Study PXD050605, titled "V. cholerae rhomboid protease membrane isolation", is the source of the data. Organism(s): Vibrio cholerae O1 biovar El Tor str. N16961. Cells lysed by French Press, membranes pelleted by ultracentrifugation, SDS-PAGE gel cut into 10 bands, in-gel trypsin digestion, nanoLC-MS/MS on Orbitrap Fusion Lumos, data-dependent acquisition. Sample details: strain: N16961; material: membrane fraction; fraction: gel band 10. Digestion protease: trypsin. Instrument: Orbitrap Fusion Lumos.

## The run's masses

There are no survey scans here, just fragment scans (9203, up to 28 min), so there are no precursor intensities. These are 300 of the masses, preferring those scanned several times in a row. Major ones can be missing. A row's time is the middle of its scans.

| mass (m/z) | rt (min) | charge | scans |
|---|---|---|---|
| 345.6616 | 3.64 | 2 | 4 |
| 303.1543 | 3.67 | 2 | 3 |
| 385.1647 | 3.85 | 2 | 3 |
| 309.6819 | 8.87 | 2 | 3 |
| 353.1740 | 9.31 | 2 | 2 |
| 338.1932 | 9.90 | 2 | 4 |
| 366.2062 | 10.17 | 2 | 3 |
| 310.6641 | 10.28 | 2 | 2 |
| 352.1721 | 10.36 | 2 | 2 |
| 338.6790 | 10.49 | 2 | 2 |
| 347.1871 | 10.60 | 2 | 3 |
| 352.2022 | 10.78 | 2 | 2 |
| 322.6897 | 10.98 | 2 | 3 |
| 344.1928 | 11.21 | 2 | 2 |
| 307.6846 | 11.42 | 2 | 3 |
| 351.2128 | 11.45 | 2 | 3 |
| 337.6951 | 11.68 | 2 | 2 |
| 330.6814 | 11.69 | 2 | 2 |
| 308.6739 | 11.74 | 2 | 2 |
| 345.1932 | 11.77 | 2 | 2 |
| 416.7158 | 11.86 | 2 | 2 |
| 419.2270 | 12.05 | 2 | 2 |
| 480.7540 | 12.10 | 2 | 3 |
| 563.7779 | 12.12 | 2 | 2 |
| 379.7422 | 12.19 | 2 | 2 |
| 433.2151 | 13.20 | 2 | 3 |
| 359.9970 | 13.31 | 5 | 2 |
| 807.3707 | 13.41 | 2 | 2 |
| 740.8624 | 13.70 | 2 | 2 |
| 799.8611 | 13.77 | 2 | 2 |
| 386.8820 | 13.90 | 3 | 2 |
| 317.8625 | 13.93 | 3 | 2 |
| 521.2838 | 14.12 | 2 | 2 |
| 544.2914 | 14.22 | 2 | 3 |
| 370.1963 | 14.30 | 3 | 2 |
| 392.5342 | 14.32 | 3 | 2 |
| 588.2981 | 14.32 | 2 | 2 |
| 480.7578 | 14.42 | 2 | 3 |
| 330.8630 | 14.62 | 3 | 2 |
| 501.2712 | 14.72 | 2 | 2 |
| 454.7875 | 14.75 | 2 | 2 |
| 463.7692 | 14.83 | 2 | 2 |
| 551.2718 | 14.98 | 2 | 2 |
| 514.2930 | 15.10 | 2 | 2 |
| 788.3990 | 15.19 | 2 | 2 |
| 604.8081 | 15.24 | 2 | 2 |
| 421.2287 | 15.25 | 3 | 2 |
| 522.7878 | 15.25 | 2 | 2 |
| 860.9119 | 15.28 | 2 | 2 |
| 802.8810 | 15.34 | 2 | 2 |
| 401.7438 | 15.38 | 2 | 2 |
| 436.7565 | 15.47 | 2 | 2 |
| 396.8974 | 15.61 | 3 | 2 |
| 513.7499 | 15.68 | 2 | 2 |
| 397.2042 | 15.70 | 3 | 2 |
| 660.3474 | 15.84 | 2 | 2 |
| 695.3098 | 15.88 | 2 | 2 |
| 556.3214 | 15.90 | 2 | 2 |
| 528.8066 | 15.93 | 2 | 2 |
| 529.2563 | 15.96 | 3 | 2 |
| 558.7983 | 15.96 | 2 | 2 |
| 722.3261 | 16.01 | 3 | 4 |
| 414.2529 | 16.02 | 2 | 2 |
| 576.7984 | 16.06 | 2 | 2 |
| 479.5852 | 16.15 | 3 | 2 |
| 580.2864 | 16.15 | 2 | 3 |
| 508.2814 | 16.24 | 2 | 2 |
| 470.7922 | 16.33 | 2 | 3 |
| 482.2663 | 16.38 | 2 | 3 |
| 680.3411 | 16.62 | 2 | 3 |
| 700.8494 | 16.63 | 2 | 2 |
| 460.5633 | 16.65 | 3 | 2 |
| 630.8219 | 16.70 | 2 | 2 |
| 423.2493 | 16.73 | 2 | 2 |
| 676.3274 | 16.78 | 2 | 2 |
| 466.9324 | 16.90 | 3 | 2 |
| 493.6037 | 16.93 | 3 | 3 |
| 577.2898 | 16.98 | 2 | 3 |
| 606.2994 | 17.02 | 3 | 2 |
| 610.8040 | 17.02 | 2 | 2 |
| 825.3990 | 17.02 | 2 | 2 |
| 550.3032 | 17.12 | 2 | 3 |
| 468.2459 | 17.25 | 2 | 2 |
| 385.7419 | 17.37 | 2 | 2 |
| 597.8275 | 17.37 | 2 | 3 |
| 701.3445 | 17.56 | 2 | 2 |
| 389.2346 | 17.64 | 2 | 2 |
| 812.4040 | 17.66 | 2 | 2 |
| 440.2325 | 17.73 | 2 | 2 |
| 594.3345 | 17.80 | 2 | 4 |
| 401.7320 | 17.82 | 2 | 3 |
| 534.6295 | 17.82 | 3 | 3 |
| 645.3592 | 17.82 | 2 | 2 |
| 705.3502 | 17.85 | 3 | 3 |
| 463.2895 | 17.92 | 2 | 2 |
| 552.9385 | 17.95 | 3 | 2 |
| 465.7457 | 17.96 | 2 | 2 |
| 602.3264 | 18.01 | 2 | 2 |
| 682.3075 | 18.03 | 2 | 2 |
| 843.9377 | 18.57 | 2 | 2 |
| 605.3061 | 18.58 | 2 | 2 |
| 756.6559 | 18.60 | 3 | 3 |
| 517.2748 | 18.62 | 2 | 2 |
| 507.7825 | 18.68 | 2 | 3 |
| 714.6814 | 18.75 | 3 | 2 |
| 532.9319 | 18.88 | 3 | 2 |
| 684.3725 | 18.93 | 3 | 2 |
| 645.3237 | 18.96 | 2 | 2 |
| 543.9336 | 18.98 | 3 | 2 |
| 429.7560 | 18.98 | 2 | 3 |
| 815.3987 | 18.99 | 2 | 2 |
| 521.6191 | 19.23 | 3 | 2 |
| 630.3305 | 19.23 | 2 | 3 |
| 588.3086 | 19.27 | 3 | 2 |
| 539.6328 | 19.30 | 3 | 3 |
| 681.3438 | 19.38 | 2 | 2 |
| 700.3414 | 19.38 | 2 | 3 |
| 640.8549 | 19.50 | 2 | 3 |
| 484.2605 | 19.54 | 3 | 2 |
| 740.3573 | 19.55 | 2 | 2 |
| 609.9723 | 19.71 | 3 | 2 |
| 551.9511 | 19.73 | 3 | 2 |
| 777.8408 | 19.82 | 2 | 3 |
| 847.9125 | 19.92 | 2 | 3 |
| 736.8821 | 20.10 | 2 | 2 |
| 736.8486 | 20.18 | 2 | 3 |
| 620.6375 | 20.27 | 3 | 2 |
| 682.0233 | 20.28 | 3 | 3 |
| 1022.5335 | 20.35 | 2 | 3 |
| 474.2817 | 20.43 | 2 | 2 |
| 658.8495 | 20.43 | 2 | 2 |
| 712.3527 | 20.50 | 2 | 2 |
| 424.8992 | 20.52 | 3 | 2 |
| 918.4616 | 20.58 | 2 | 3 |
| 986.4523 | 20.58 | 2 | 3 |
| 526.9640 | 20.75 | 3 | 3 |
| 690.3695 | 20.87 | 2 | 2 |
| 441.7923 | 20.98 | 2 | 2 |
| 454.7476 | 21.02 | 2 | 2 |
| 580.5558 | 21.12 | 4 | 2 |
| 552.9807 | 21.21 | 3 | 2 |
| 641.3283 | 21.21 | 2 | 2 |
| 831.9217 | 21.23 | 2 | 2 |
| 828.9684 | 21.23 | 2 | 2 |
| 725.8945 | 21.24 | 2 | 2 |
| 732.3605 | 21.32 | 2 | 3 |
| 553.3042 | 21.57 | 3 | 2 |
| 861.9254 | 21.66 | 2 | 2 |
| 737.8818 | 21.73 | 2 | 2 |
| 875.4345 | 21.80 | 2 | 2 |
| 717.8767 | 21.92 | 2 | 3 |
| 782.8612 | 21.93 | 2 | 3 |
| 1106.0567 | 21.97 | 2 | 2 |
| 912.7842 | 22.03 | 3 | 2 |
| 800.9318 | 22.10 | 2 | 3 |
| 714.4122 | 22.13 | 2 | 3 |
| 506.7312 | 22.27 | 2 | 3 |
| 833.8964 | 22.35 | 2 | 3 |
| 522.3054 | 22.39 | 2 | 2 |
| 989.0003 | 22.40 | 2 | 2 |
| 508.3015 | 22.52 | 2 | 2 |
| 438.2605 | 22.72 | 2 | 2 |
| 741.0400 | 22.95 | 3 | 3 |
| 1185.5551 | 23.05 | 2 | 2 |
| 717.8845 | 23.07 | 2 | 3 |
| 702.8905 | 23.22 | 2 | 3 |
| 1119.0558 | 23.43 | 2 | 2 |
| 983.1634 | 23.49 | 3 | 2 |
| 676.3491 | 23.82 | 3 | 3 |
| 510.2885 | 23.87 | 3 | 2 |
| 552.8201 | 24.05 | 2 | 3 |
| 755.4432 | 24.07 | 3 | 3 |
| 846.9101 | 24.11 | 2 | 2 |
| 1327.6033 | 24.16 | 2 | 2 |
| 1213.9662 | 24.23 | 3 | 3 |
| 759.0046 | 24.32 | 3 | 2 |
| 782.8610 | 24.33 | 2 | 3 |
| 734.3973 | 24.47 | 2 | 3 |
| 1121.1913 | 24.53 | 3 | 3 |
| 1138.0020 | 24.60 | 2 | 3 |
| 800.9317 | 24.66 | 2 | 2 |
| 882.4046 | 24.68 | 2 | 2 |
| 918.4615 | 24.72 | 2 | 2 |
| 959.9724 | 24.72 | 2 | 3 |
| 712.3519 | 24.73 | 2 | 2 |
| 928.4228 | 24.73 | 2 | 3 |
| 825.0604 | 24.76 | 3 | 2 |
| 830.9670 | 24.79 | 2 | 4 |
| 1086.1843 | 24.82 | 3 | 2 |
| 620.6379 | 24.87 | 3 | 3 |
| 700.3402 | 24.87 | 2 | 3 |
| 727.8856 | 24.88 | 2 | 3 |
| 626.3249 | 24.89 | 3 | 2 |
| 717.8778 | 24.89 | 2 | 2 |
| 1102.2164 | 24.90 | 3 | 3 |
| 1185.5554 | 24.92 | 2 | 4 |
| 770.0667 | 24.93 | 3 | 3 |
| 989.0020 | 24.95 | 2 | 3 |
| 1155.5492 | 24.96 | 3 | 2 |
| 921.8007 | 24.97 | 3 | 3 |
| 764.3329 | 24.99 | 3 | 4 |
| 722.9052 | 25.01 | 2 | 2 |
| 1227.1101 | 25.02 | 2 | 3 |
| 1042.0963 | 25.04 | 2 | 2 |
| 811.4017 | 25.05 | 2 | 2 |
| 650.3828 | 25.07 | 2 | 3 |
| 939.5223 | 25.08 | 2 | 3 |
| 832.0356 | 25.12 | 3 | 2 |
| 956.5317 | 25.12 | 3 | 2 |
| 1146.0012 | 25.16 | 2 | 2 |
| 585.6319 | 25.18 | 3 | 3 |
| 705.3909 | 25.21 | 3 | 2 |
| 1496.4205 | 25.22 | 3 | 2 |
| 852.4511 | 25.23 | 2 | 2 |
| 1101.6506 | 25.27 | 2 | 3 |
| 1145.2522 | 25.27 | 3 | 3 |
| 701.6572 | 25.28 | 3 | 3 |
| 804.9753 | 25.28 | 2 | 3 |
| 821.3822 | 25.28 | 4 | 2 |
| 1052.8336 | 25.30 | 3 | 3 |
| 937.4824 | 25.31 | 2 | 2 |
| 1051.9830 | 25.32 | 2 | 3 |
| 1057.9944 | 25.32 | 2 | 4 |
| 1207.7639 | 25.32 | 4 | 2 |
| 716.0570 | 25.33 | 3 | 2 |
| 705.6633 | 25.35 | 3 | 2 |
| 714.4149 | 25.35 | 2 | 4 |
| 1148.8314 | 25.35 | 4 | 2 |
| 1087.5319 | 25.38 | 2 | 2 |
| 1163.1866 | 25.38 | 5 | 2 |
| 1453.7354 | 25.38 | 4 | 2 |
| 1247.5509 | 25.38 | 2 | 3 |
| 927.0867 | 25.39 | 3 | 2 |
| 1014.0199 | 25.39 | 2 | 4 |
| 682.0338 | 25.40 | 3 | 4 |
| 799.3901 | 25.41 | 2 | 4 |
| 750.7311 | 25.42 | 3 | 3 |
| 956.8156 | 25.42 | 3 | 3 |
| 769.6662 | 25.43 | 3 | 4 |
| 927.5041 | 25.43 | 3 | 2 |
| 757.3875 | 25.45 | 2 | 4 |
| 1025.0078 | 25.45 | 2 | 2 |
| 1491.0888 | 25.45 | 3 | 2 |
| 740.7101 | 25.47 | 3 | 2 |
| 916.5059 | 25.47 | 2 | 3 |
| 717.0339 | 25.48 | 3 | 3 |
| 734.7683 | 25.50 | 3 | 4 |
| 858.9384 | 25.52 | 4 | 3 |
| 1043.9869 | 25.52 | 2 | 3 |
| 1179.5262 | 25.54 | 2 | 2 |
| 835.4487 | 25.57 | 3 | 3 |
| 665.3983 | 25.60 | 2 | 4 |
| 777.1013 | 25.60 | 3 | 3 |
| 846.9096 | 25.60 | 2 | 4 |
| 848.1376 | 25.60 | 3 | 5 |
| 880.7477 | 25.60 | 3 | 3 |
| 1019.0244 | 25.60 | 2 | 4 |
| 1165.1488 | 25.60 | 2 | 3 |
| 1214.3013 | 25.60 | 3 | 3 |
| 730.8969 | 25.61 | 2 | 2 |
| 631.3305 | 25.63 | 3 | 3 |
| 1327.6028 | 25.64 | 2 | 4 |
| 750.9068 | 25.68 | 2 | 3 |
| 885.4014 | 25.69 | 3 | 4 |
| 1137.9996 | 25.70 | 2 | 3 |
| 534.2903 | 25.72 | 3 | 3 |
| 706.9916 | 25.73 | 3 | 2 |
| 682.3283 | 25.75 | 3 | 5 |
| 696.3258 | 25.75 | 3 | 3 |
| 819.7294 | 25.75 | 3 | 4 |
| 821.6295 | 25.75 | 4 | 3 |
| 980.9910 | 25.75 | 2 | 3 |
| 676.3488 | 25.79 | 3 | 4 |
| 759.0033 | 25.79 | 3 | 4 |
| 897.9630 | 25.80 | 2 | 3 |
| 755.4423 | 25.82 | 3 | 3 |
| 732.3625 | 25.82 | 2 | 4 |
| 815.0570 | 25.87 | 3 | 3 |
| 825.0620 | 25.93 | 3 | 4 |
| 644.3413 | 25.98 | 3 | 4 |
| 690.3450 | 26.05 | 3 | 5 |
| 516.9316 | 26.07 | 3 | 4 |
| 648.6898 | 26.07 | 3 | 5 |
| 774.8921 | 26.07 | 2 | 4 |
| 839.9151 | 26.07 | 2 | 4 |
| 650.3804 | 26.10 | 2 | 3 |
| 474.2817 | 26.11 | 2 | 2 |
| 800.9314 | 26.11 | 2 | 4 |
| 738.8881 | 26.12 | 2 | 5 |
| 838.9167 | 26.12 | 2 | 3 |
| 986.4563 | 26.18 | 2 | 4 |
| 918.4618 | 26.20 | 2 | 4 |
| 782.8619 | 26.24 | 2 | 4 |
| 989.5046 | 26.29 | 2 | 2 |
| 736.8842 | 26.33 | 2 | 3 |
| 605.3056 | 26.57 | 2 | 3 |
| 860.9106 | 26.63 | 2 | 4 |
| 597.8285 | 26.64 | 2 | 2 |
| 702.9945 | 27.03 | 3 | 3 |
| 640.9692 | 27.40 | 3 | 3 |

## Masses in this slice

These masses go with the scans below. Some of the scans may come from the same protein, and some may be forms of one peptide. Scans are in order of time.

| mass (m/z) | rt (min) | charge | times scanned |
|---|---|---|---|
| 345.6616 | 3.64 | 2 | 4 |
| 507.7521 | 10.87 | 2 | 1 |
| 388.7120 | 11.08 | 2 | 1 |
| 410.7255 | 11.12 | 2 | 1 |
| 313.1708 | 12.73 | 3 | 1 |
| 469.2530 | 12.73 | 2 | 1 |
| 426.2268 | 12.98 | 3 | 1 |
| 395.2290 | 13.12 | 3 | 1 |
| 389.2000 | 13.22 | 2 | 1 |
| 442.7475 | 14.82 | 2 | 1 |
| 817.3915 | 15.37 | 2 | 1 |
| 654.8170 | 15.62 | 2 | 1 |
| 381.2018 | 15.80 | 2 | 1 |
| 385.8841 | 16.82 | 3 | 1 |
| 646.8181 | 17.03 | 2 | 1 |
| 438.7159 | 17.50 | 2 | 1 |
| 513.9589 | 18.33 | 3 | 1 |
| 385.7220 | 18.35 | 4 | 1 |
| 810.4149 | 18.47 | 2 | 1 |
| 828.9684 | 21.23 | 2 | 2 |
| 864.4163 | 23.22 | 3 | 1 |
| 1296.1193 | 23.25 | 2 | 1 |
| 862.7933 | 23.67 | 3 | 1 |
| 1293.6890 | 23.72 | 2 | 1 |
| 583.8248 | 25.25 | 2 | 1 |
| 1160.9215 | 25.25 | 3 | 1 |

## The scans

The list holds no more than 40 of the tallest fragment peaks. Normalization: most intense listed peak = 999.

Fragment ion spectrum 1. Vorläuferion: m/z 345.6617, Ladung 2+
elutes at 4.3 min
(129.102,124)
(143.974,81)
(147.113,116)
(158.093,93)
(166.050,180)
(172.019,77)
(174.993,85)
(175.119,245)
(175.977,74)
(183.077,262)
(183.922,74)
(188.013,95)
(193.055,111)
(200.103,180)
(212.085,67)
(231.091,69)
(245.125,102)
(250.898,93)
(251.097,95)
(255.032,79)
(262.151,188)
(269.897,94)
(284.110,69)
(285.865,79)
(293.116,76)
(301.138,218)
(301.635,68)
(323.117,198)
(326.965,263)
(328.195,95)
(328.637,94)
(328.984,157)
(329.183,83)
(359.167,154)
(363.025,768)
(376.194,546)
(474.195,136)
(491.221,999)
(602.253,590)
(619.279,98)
Ions assigned: none
Hits: not identified

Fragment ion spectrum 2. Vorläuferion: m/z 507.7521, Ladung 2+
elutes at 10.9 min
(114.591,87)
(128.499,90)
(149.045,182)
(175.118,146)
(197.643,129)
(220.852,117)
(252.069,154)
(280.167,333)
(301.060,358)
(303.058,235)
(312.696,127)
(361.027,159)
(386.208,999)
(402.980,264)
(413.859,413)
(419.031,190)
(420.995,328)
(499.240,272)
Ions assigned: none
Hits: not identified

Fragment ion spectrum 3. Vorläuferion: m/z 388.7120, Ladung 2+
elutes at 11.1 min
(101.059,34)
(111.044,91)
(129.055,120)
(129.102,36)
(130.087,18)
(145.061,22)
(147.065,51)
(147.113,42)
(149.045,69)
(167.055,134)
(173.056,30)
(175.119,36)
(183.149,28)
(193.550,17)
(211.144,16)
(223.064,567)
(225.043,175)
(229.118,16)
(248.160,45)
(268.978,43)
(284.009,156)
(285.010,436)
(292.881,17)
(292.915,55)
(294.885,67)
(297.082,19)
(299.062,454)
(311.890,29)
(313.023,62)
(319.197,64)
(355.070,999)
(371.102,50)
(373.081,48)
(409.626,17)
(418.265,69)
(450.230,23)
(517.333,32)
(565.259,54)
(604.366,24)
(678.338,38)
Ions assigned: 147.113 is y1 | 248.160 is y2 | 319.197 is y3 | 418.265 is y4 | 517.333 is y5 | 604.366 is y6 | 173.056 is b2 | 129.102 is y1-H2O | 130.087 is y1-NH3 | 145.061 is a2
Hits:
1. DGSVVATK: 90%

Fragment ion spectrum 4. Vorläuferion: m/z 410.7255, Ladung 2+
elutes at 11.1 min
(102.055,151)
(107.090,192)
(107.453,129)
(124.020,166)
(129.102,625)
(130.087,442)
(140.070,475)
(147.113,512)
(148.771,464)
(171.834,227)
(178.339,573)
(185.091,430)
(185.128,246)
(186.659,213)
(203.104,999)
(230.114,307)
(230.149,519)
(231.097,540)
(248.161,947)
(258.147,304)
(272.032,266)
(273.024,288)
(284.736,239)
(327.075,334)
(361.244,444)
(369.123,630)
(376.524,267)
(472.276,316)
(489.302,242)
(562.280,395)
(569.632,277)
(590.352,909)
Ions assigned: 147.113 is y1 | 248.161 is y2 | 361.244 is y3 | 489.302 is y4 | 590.352 is y5 | 231.097 is b2 | 129.102 is y1-H2O | 130.087 is y1-NH3 | 230.149 is y2-H2O | 472.276 is y4-NH3 | 102.055 is a1 | 203.104 is a2 | 230.114 is internal-TQ
Hits:
1. ETTQLTK: 99%

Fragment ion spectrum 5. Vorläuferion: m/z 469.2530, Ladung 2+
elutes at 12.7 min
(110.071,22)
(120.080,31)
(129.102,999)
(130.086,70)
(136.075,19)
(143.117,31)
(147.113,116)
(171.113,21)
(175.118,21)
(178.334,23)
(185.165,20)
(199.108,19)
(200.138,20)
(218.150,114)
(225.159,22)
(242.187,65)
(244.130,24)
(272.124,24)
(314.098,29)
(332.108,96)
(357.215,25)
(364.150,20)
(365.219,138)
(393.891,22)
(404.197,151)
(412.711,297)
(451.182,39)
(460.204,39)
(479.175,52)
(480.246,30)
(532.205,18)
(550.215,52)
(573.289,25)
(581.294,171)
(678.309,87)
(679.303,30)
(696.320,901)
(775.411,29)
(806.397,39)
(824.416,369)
Ions assigned: 147.113 is y1 | 218.150 is y2 | 365.219 is y3 | 480.246 is y4 | 581.294 is y5 | 696.320 is y6 | 824.416 is y7 | 412.711 is y7++ | 242.187 is b2 | 357.215 is b3 | 573.289 is b5 | 129.102 is y1-H2O | 130.086 is y1-NH3 | 200.138 is y2-H2O | 678.309 is y6-H2O | 404.197 is y7-NH3++ | 225.159 is b2-NH3 | 244.130 is internal-KD | 314.098 is internal-DTD-H2O | 332.108 is internal-DTD | 364.150 is internal-TDF | 460.204 is internal-KDTD | 479.175 is internal-DTDF | 120.080 is immonium F
Hits:
1. IKDTDFAK: 99%

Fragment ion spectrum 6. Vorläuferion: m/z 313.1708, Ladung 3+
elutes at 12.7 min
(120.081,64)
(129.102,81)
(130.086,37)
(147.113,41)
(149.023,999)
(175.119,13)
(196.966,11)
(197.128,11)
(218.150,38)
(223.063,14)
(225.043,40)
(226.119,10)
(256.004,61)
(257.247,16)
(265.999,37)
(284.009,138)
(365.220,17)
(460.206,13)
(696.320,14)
Same neutral mass as scan 5, in a different charge state and at about the same time. The peaks in common include scan 5's y1, y2, y3 and y6.
Ions assigned: 147.113 is y1 | 218.150 is y2 | 365.220 is y3 | 696.320 is y6 | 129.102 is y1-H2O | 130.086 is y1-NH3 | 120.081 is immonium F
Hits:
1. IKDTDFAK: 90%

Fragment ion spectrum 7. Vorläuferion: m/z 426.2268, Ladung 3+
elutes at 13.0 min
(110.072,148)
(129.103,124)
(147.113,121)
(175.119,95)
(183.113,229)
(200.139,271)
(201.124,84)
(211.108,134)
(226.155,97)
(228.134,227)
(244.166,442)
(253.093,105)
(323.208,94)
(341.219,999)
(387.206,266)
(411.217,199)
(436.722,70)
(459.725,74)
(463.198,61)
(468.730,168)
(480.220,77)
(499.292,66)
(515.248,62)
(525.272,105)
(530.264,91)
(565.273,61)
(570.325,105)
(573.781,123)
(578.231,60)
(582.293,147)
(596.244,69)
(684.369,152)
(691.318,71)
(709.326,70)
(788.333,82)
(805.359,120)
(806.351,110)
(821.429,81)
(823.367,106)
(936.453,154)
Ions assigned: 147.113 is y1 | 244.166 is y2 | 499.292 is y5 | 570.325 is y6 | 684.369 is y7 | 821.429 is y8 | 411.217 is y8++ | 525.272 is y10++ | 582.293 is y11++ | 228.134 is b2 | 341.219 is b3 | 936.453 is b9 | 468.730 is b9++ | 129.103 is y1-H2O | 226.155 is y2-H2O | 573.781 is y11-NH3++ | 211.108 is b2-NH3 | 323.208 is b3-H2O | 459.725 is b9-H2O++ | 200.139 is a2 | 253.093 is internal-DH | 480.220 is internal-NIDH | 110.072 is immonium H
Hits:
1. LNIDHNAGTPPK: 99%

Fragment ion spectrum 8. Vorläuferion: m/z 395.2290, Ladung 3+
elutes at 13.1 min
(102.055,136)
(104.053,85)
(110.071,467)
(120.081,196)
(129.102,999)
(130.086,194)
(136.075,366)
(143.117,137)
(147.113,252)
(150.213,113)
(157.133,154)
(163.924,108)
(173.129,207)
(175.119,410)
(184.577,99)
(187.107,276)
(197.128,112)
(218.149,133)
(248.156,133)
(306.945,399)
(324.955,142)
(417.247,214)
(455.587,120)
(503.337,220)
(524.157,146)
Ions assigned: none
Hits: unknown

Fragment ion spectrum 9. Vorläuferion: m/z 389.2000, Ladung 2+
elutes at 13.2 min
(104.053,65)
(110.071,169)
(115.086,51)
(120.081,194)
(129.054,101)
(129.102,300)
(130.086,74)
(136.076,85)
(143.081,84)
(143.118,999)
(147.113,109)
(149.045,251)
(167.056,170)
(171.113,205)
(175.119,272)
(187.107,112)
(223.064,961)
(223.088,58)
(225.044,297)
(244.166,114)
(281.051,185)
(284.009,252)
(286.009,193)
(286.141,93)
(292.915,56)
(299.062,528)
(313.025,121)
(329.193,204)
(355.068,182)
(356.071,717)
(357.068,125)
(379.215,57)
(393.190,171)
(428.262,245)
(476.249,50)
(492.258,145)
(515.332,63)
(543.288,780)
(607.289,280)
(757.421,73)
Ions assigned: 175.119 is y1 | 393.190 is y3 | 492.258 is y4 | 607.289 is y5 | 171.113 is b2 | 286.141 is b3 | 329.193 is y3-CH4SO | 428.262 is y4-CH4SO | 543.288 is y5-CH4SO | 143.118 is a2 | 104.053 is immonium M
Hits:
1. GLDVAM[Oxidation]R: 98%

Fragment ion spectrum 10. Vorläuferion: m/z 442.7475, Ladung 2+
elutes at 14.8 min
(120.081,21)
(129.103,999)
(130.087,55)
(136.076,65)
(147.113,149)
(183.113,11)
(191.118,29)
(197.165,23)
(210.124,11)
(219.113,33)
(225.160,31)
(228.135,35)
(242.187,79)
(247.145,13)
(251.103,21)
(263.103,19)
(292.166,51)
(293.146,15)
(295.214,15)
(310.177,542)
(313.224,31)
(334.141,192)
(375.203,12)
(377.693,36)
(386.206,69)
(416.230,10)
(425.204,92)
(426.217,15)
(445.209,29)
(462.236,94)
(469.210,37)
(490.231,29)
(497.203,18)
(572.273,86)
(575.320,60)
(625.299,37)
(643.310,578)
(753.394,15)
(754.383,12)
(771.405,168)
Ions assigned: 147.113 is y1 | 310.177 is y2 | 425.204 is y3 | 572.273 is y4 | 643.310 is y5 | 771.405 is y6 | 386.206 is y6++ | 242.187 is b2 | 313.224 is b3 | 575.320 is b5 | 129.103 is y1-H2O | 130.087 is y1-NH3 | 292.166 is y2-H2O | 625.299 is y5-H2O | 753.394 is y6-H2O | 754.383 is y6-NH3 | 377.693 is y6-NH3++ | 225.160 is b2-NH3 | 295.214 is b3-H2O | 191.118 is internal-AF-CO | 219.113 is internal-AF | 263.103 is internal-FD | 334.141 is internal-AFD | 462.236 is internal-KAFD | 497.203 is internal-AFDY | 120.081 is immonium F | 136.076 is immonium Y
Hits:
1. LKAFDYK: 99%

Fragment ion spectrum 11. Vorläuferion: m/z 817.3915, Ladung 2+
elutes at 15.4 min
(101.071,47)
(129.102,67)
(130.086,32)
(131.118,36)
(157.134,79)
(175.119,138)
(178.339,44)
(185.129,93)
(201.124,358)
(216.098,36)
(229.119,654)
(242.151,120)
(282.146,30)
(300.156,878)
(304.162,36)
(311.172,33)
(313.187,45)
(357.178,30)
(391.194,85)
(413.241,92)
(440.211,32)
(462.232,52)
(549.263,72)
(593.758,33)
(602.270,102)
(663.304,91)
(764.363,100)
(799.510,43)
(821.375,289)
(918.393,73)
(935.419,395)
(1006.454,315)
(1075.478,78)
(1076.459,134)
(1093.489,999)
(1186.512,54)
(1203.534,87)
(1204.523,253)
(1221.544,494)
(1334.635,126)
Ions assigned: 175.119 is y1 | 304.162 is y2 | 391.194 is y3 | 462.232 is y4 | 549.263 is y5 | 663.304 is y6 | 821.375 is y8 | 935.419 is y9 | 1006.454 is y10 | 1093.489 is y11 | 1221.544 is y12 | 1334.635 is y13 | 229.119 is b2 | 300.156 is b3 | 413.241 is b4 | 918.393 is y9-NH3 | 1075.478 is y11-H2O | 1076.459 is y11-NH3 | 1203.534 is y12-H2O | 1204.523 is y12-NH3 | 602.270 is y12-H2O++ | 282.146 is b3-H2O | 201.124 is a2 | 157.134 is internal-LA-CO | 185.129 is internal-LA | 216.098 is internal-QS | 242.151 is internal-LQ | 313.187 is internal-ALQ | 101.071 is immonium Q
Hits:
1. DLALQSANGTNSASER: 99%

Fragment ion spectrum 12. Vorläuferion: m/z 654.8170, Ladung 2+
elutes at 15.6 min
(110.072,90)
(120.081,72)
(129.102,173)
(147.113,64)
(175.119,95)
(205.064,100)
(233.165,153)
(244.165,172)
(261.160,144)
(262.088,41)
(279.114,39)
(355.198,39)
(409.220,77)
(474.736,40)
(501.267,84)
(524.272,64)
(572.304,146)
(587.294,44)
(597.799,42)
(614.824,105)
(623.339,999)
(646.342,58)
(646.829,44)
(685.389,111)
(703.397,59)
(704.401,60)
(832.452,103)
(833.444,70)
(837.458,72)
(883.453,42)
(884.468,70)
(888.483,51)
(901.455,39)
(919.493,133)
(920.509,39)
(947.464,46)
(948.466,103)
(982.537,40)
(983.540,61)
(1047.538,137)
Ions assigned: 147.113 is y1 | 244.165 is y2 | 501.267 is y4 | 572.304 is y5 | 685.389 is y6 | 832.452 is y7 | 919.493 is y8 | 1047.538 is y9 | 524.272 is y9++ | 205.064 is b2 | 262.088 is b3 | 129.102 is y1-H2O | 355.198 is y3-NH3 | 120.081 is immonium F
Hits:
1. M[Oxidation]GGQSFIAEQPK: 99%

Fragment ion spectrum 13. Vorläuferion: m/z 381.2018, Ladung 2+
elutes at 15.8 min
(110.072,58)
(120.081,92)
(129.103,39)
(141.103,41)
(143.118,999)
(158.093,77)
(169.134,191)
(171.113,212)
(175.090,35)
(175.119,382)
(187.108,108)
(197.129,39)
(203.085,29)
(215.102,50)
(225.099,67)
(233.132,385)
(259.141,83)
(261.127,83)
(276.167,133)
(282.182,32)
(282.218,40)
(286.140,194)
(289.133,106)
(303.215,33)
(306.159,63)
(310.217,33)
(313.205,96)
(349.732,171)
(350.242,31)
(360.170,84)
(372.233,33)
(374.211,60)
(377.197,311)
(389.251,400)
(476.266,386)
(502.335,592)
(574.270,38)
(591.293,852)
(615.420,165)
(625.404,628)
Compared with scan 9, this peptide measures about 16.00 Da lighter. The peaks in common include scan 9's b2, b3 and y1. Shifted by that mass: scan 9's y3 to 377.197, y4 to 476.266, y5 to 591.293.
Ions assigned: 175.119 is y1 | 306.159 is y2 | 377.197 is y3 | 476.266 is y4 | 591.293 is y5 | 171.113 is b2 | 286.140 is b3 | 158.093 is y1-NH3 | 289.133 is y2-NH3 | 360.170 is y3-NH3 | 574.270 is y5-NH3 | 143.118 is a2 | 175.090 is internal-AM-CO | 187.108 is internal-DV-CO | 203.085 is internal-AM | 215.102 is internal-DV
Hits:
1. GLDVAMR: 99%

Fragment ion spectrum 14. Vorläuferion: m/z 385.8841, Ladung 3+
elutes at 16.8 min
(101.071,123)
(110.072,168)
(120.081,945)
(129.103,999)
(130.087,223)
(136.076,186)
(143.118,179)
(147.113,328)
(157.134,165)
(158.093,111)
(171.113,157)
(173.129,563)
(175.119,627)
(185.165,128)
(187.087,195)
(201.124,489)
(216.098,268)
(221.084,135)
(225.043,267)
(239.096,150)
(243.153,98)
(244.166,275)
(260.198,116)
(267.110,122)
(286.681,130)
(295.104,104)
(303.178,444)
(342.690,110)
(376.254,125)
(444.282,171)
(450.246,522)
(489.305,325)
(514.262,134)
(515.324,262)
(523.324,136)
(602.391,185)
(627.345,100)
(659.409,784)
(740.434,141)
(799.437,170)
Ions assigned: 147.113 is y1 | 376.254 is y3 | 523.324 is y4 | 799.437 is y6 | 129.103 is y1-H2O | 130.087 is y1-NH3 | 201.124 is a2 | 120.081 is immonium F
Hits:
1. DLKFEFTKK: 85%
2. SLSQIIHETK: 10%

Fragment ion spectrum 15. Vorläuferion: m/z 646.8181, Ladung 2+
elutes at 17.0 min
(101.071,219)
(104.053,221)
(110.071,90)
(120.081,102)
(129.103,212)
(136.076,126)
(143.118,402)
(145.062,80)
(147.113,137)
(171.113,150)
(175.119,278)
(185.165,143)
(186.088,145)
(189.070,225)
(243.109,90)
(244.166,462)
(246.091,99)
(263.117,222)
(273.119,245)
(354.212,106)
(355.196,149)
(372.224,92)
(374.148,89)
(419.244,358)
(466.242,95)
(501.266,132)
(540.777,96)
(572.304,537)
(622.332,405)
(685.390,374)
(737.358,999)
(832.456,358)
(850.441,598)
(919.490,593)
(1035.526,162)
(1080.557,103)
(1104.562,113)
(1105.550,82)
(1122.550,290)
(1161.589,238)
Against scan 12, the neutral mass is about 16.00 Da lighter. Recurring here: scan 12's y1, y2, y4, y5, y6, y7 and y8. Moved by the same mass: scan 12's b2 to 189.070, b3 to 246.091.
Ions assigned: 147.113 is y1 | 244.166 is y2 | 372.224 is y3 | 501.266 is y4 | 572.304 is y5 | 685.390 is y6 | 832.456 is y7 | 919.490 is y8 | 1104.562 is y10 | 1161.589 is y11 | 189.070 is b2 | 246.091 is b3 | 374.148 is b4 | 129.103 is y1-H2O | 354.212 is y3-H2O | 355.196 is y3-NH3 | 186.088 is internal-GQ | 243.109 is internal-GGQ | 273.119 is internal-GQS | 101.071 is immonium Q | 104.053 is immonium M | 120.081 is immonium F
Hits:
1. MGGQSFIAEQPK: 99%
Likely co-fragmented peptide: GISGQIDGVQYR, charge 2, m/z 646.84; its peaks: 171.113 is b2 | 175.119 is y1 | 466.242 is y3 | 622.332 is y5 | 737.358 is y6 | 850.441 is y7 | 1035.526 is y9 | 1122.550 is y10

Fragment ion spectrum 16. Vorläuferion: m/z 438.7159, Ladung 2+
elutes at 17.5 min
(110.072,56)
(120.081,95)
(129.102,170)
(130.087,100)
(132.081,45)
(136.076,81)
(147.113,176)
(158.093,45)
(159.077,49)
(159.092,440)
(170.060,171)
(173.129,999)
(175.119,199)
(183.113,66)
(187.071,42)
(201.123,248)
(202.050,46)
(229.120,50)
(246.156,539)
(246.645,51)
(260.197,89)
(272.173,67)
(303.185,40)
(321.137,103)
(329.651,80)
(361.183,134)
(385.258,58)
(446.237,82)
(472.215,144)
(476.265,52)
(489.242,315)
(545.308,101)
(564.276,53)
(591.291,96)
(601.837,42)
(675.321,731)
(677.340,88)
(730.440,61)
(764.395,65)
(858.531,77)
Ions assigned: 175.119 is y1 | 476.265 is y4 | 591.291 is y5 | 187.071 is b2 | 158.093 is y1-NH3 | 159.077 is a2
Hits:
1. DAVDIMGR: 75%

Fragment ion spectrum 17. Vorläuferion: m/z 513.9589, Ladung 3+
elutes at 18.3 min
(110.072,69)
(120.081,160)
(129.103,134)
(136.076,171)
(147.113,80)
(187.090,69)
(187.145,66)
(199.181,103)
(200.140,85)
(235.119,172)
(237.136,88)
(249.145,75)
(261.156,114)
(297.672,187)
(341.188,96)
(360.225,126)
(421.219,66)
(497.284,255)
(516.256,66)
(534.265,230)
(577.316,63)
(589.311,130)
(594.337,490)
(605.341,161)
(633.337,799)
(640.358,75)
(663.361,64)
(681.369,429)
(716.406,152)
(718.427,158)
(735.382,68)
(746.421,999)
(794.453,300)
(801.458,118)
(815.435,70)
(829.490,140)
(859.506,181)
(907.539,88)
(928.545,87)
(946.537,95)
Ions assigned: 147.113 is y1 | 261.156 is y2 | 360.225 is y3 | 497.284 is y4 | 249.145 is y4++ | 594.337 is y5 | 297.672 is y5++ | 681.369 is y6 | 341.188 is y6++ | 794.453 is y7 | 907.539 is y8 | 534.265 is b4 | 633.337 is b5 | 746.421 is b6 | 859.506 is b7 | 946.537 is b8 | 640.358 is b11++ | 129.103 is y1-H2O | 577.316 is y5-NH3 | 663.361 is y6-H2O | 516.256 is b4-H2O | 605.341 is a5 | 718.427 is a6 | 235.119 is internal-PH | 237.136 is internal-HV | 421.219 is internal-SPHV | 110.072 is immonium H | 120.081 is immonium F
Hits:
1. ERFTVLISPHVNK: 99%

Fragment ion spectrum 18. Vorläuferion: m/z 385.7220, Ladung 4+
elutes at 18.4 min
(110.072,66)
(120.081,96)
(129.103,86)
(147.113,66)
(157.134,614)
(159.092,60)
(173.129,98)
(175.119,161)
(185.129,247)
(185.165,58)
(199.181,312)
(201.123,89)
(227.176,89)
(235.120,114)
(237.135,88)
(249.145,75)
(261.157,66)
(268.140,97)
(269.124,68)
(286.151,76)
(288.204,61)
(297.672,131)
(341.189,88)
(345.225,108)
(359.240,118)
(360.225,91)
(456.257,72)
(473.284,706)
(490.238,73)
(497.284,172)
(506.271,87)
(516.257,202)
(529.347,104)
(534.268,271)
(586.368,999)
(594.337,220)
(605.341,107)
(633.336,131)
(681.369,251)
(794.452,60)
Same neutral mass as scan 17, in a different charge state and at about the same time. Recurring here: that scan's y3, y4, y4++, y5, y5++, y6, y6++ and y7.
Ions assigned: 147.113 is y1 | 261.157 is y2 | 360.225 is y3 | 497.284 is y4 | 249.145 is y4++ | 594.337 is y5 | 297.672 is y5++ | 681.369 is y6 | 341.189 is y6++ | 794.452 is y7 | 286.151 is b2 | 534.268 is b4 | 633.336 is b5 | 129.103 is y1-H2O | 268.140 is b2-H2O | 269.124 is b2-NH3 | 516.257 is b4-H2O | 506.271 is a4 | 605.341 is a5 | 110.072 is immonium H | 120.081 is immonium F
Hits:
1. ERFTVLISPHVNK: 99%

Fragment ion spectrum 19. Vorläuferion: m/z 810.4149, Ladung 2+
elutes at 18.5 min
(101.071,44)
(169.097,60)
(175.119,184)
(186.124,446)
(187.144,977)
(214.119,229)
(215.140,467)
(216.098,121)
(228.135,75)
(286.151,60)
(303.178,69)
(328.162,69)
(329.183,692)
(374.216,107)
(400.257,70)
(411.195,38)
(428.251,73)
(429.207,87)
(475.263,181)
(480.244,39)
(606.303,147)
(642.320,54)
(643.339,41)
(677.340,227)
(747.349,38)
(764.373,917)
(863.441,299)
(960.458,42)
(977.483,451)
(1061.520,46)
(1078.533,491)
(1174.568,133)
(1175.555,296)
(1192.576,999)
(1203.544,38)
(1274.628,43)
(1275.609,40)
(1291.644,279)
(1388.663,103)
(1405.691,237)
Ions assigned: 175.119 is y1 | 303.178 is y2 | 374.216 is y3 | 475.263 is y4 | 606.303 is y5 | 677.340 is y6 | 764.373 is y7 | 863.441 is y8 | 977.483 is y9 | 1078.533 is y10 | 1192.576 is y11 | 1291.644 is y12 | 1405.691 is y13 | 215.140 is b2 | 329.183 is b3 | 428.251 is b4 | 643.339 is b6 | 286.151 is y2-NH3 | 747.349 is y7-NH3 | 960.458 is y9-NH3 | 480.244 is y9-H2O++ | 1174.568 is y11-H2O | 1175.555 is y11-NH3 | 1274.628 is y12-NH3 | 1388.663 is y13-NH3 | 187.144 is a2 | 400.257 is a4 | 186.124 is internal-NV-CO | 214.119 is internal-NV | 216.098 is internal-NT | 228.135 is internal-IN | 328.162 is internal-NVN | 429.207 is internal-NVNT | 101.071 is immonium Q
Hits:
1. TINVNTNVSAMTAQR: 99%

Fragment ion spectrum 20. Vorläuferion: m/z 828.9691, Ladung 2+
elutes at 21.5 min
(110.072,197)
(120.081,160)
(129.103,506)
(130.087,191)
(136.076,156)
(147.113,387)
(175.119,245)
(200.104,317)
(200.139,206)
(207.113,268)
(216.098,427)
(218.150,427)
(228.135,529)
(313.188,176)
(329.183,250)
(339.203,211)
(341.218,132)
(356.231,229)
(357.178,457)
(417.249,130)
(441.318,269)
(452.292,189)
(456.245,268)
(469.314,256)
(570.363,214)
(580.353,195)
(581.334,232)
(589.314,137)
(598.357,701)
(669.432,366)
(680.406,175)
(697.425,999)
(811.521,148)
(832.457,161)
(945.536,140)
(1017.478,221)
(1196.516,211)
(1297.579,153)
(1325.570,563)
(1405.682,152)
Ions assigned: 147.113 is y1 | 218.150 is y2 | 417.249 is y4 | 200.104 is b2 | 313.188 is b3 | 129.103 is y1-H2O | 130.087 is y1-NH3 | 200.139 is y2-H2O | 329.183 is y3-NH3
Hits:
1. AQILQQASTSVLAQAK: 55%
2. SQILQQAGTSILAQAK: 5%

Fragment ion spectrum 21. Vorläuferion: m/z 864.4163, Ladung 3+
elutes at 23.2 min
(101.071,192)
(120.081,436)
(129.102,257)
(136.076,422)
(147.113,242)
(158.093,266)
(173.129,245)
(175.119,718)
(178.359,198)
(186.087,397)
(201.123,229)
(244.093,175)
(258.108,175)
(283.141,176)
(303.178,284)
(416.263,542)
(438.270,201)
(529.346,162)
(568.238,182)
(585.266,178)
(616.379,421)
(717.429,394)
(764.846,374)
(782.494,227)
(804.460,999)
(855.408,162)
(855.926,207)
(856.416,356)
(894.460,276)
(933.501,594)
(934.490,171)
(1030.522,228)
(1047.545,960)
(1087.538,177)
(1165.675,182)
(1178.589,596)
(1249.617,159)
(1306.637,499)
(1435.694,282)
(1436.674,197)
Ions assigned: 175.119 is y1 | 303.178 is y2 | 416.263 is y3 | 529.346 is y4 | 616.379 is y5 | 717.429 is y6 | 804.460 is y7 | 933.501 is y8 | 1047.545 is y9 | 1178.589 is y10 | 1249.617 is y11 | 1306.637 is y12 | 1435.694 is y13 | 186.087 is b2 | 585.266 is b6 | 856.416 is b9 | 1030.522 is y9-NH3 | 568.238 is b6-NH3 | 158.093 is a2 | 173.129 is internal-IS-CO | 201.123 is internal-IS | 244.093 is internal-NE | 258.108 is internal-AEG | 101.071 is immonium Q
Hits:
1. NANDGISIAQTAEGAMNESTSILQR: 99%

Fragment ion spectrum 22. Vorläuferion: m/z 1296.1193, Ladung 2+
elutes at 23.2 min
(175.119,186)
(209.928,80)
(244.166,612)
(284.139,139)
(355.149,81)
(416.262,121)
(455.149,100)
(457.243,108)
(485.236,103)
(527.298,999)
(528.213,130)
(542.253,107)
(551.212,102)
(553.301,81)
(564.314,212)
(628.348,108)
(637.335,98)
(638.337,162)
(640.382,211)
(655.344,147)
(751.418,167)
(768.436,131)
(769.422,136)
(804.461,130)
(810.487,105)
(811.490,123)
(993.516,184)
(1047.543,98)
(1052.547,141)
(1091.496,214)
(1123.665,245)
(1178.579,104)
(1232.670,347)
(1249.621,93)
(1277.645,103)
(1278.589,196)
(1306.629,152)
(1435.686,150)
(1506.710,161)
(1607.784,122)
The same neutral mass as scan 21, in a different charge state and at about the same time. Shared peaks include scan 21's y1, y3, y7, y9, y10, y11, y12 and y13.
Ions assigned: 175.119 is y1 | 416.262 is y3 | 804.461 is y7 | 1047.543 is y9 | 1178.579 is y10 | 1249.621 is y11 | 1306.629 is y12 | 1435.686 is y13 | 1506.710 is y14 | 1607.784 is y15 | 455.149 is b5-NH3
Hits:
1. NANDGISIAQTAEGAMNESTSILQR: 90%

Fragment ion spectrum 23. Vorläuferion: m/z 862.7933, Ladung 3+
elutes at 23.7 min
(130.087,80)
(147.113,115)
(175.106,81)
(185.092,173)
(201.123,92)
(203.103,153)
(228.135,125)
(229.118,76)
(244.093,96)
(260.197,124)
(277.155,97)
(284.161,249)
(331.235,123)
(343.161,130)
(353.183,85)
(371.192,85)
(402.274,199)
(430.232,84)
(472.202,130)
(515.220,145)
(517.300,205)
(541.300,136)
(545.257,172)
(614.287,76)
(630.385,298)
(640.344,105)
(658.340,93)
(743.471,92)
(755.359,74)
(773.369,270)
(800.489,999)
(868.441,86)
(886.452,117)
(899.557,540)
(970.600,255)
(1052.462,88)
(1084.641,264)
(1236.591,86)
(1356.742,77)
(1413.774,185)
Ions assigned: 147.113 is y1 | 260.197 is y2 | 331.235 is y3 | 402.274 is y4 | 517.300 is y5 | 630.385 is y6 | 743.471 is y7 | 800.489 is y8 | 899.557 is y9 | 970.600 is y10 | 1084.641 is y11 | 1356.742 is y14 | 1413.774 is y15 | 203.103 is b2 | 430.232 is b4 | 545.257 is b5 | 658.340 is b6 | 773.369 is b7 | 886.452 is b8 | 130.087 is y1-NH3 | 185.092 is b2-H2O | 284.161 is b3-H2O | 755.359 is b7-H2O | 868.441 is b8-H2O | 175.106 is a2 | 201.123 is internal-TV | 228.135 is internal-VQ | 229.118 is internal-DI | 244.093 is internal-QD | 343.161 is internal-VQD | 371.192 is internal-IDAA | 472.202 is internal-QDID
Hits:
1. TTVQDIDITSVGGSQNAVGIIDAALK: 99%

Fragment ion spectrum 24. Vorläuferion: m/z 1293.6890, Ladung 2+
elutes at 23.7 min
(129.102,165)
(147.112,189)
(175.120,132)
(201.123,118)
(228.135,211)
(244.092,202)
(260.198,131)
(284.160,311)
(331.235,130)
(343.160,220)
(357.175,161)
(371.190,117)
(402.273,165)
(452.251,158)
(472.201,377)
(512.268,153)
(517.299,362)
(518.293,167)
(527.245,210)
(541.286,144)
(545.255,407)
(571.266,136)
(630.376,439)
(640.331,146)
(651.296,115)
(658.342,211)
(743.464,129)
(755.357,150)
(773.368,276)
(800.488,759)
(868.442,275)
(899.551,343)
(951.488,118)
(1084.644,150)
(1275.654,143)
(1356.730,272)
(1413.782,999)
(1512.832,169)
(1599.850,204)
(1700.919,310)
The same neutral mass as scan 23, in a different charge state and at about the same time. Shared peaks include that scan's y5, y6, y7, y8, y9, y11, y14 and y15.
Ions assigned: 147.112 is y1 | 260.198 is y2 | 331.235 is y3 | 402.273 is y4 | 517.299 is y5 | 630.376 is y6 | 743.464 is y7 | 800.488 is y8 | 899.551 is y9 | 1084.644 is y11 | 1356.730 is y14 | 1413.782 is y15 | 1512.832 is y16 | 1599.850 is y17 | 1700.919 is y18 | 545.255 is b5 | 658.342 is b6 | 773.368 is b7 | 129.102 is y1-H2O | 284.160 is b3-H2O | 527.245 is b5-H2O | 640.331 is b6-H2O | 755.357 is b7-H2O | 868.442 is b8-H2O | 201.123 is internal-TV | 228.135 is internal-VQ | 244.092 is internal-QD | 343.160 is internal-VQD | 357.175 is internal-QDI | 371.190 is internal-IDAA | 472.201 is internal-QDID
Hits:
1. TTVQDIDITSVGGSQNAVGIIDAALK: 99%

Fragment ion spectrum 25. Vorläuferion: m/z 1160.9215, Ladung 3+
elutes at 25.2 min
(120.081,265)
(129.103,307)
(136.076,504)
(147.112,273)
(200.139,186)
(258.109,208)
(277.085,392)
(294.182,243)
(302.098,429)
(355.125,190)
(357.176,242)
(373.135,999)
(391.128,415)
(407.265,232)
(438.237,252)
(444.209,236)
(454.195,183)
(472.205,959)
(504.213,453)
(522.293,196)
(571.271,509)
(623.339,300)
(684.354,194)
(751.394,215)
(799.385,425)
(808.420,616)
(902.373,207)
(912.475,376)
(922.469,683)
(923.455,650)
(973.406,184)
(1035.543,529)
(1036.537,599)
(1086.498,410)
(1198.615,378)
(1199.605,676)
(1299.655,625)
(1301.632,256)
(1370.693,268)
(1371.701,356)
Ions assigned: 147.112 is y1 | 294.182 is y2 | 407.265 is y3 | 522.293 is y4 | 623.339 is y5 | 751.394 is y6 | 808.420 is y7 | 922.469 is y8 | 1035.543 is y9 | 1198.615 is y10 | 1299.655 is y11 | 1370.693 is y12 | 302.098 is b3 | 373.135 is b4 | 472.205 is b5 | 571.271 is b6 | 684.354 is b7 | 799.385 is b8 | 912.475 is b9 | 129.103 is y1-H2O | 355.125 is b4-H2O | 454.195 is b5-H2O | 444.209 is a5 | 200.139 is internal-AK | 258.109 is internal-GEA | 357.176 is internal-GEAV | 120.081 is immonium F | 136.076 is immonium Y | 1036.537 is y9 isotope | 1371.701 is y12 isotope
Hits:
1. DGEAVVLDIIAKDGDDIEELATYINGQTDLFK: 90%

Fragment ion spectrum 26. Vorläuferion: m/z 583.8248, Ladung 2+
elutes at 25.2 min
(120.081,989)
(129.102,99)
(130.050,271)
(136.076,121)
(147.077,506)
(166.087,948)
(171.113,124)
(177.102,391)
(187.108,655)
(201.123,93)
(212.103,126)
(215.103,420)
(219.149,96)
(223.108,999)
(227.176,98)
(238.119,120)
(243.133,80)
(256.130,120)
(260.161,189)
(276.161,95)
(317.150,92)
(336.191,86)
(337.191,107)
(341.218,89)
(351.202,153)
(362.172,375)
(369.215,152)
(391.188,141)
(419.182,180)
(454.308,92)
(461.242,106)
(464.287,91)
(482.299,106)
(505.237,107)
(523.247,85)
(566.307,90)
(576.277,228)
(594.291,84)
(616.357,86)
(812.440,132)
Ions assigned: 147.077 is y1 | 260.161 is y2 | 523.247 is b5 | 594.291 is b6 | 130.050 is y1-NH3 | 243.133 is y2-NH3 | 505.237 is b5-H2O | 576.277 is b6-H2O
Hits:
1. [Gln->pyro-Glu]-QLPNSAISLLQ: 90%

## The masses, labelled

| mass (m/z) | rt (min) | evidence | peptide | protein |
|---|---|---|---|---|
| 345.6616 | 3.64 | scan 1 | unassigned | - |
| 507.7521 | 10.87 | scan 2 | unassigned | - |
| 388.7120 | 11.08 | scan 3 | DGSVVATK | Thioredoxin (Q9KV51) |
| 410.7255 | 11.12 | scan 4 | ETTQLTK | flaA |
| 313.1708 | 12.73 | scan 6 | IKDTDFAK | flaA (or a close relative) |
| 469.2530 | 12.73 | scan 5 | IKDTDFAK | flaA (or a close relative) |
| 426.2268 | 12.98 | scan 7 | LNIDHNAGTPPK | Thioredoxin (Q9KV51) |
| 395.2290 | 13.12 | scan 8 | unassigned | - |
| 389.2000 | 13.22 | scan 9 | GLDVAM[Oxidation]R | flaA |
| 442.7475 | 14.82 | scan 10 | LKAFDYK | rpsJ |
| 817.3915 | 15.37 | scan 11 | DLALQSANGTNSASER | flaA |
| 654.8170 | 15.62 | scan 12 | M[Oxidation]GGQSFIAEQPK | flaA |
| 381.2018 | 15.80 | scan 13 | GLDVAMR | flaA |
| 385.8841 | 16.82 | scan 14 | DLKFEFTKK | flaA |
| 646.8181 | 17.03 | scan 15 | MGGQSFIAEQPK | flaA |
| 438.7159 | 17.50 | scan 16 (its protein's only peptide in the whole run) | DAVDIMGR (uncertain) | Cytochrome c551 peroxidase (Q9KVQ2), if the peptide is right (rests on one peptide) |
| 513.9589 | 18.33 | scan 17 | ERFTVLISPHVNK | rpsJ |
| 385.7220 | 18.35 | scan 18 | ERFTVLISPHVNK | rpsJ |
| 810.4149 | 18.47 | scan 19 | TINVNTNVSAMTAQR | flaA |
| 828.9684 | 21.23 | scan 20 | AQILQQASTSVLAQAK (uncertain) | flaB, if the peptide is right |
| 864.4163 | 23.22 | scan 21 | NANDGISIAQTAEGAMNESTSILQR | flaA |
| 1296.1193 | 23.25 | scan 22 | NANDGISIAQTAEGAMNESTSILQR | flaA |
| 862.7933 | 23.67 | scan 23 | TTVQDIDITSVGGSQNAVGIIDAALK | flaA |
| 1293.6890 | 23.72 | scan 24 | TTVQDIDITSVGGSQNAVGIIDAALK | flaA |
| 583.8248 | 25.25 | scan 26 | [Gln->pyro-Glu]-QLPNSAISLLQ | flaA |
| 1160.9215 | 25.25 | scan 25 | DGEAVVLDIIAKDGDDIEELATYINGQTDLFK | flaA |

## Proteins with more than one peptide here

- Scans 3 and 7: 2 peptides of Thioredoxin (VC_0306, Q9KV51). These scans cover residues 59-70 and 84-91 of its 108 residues.
- Scans 4, 5, 6, 9, 11, 12, 13, 14, 15, 19, 21, 22, 23, 24, 25 and 26: 11 peptides of Flagellin A (flaA, P0C6C3). These scans cover residues 2-16, 60-91, 94-109, 171-182, 194-234, 276-301, 338-352 and 369-379 of its 379 residues. 1 of the peptides could also come from a close relative.
- Scans 10, 17 and 18: 2 peptides of Small ribosomal subunit protein uS10 (rpsJ, Q9KNY3). These scans cover residues 10-16 and 47-59 of its 103 residues.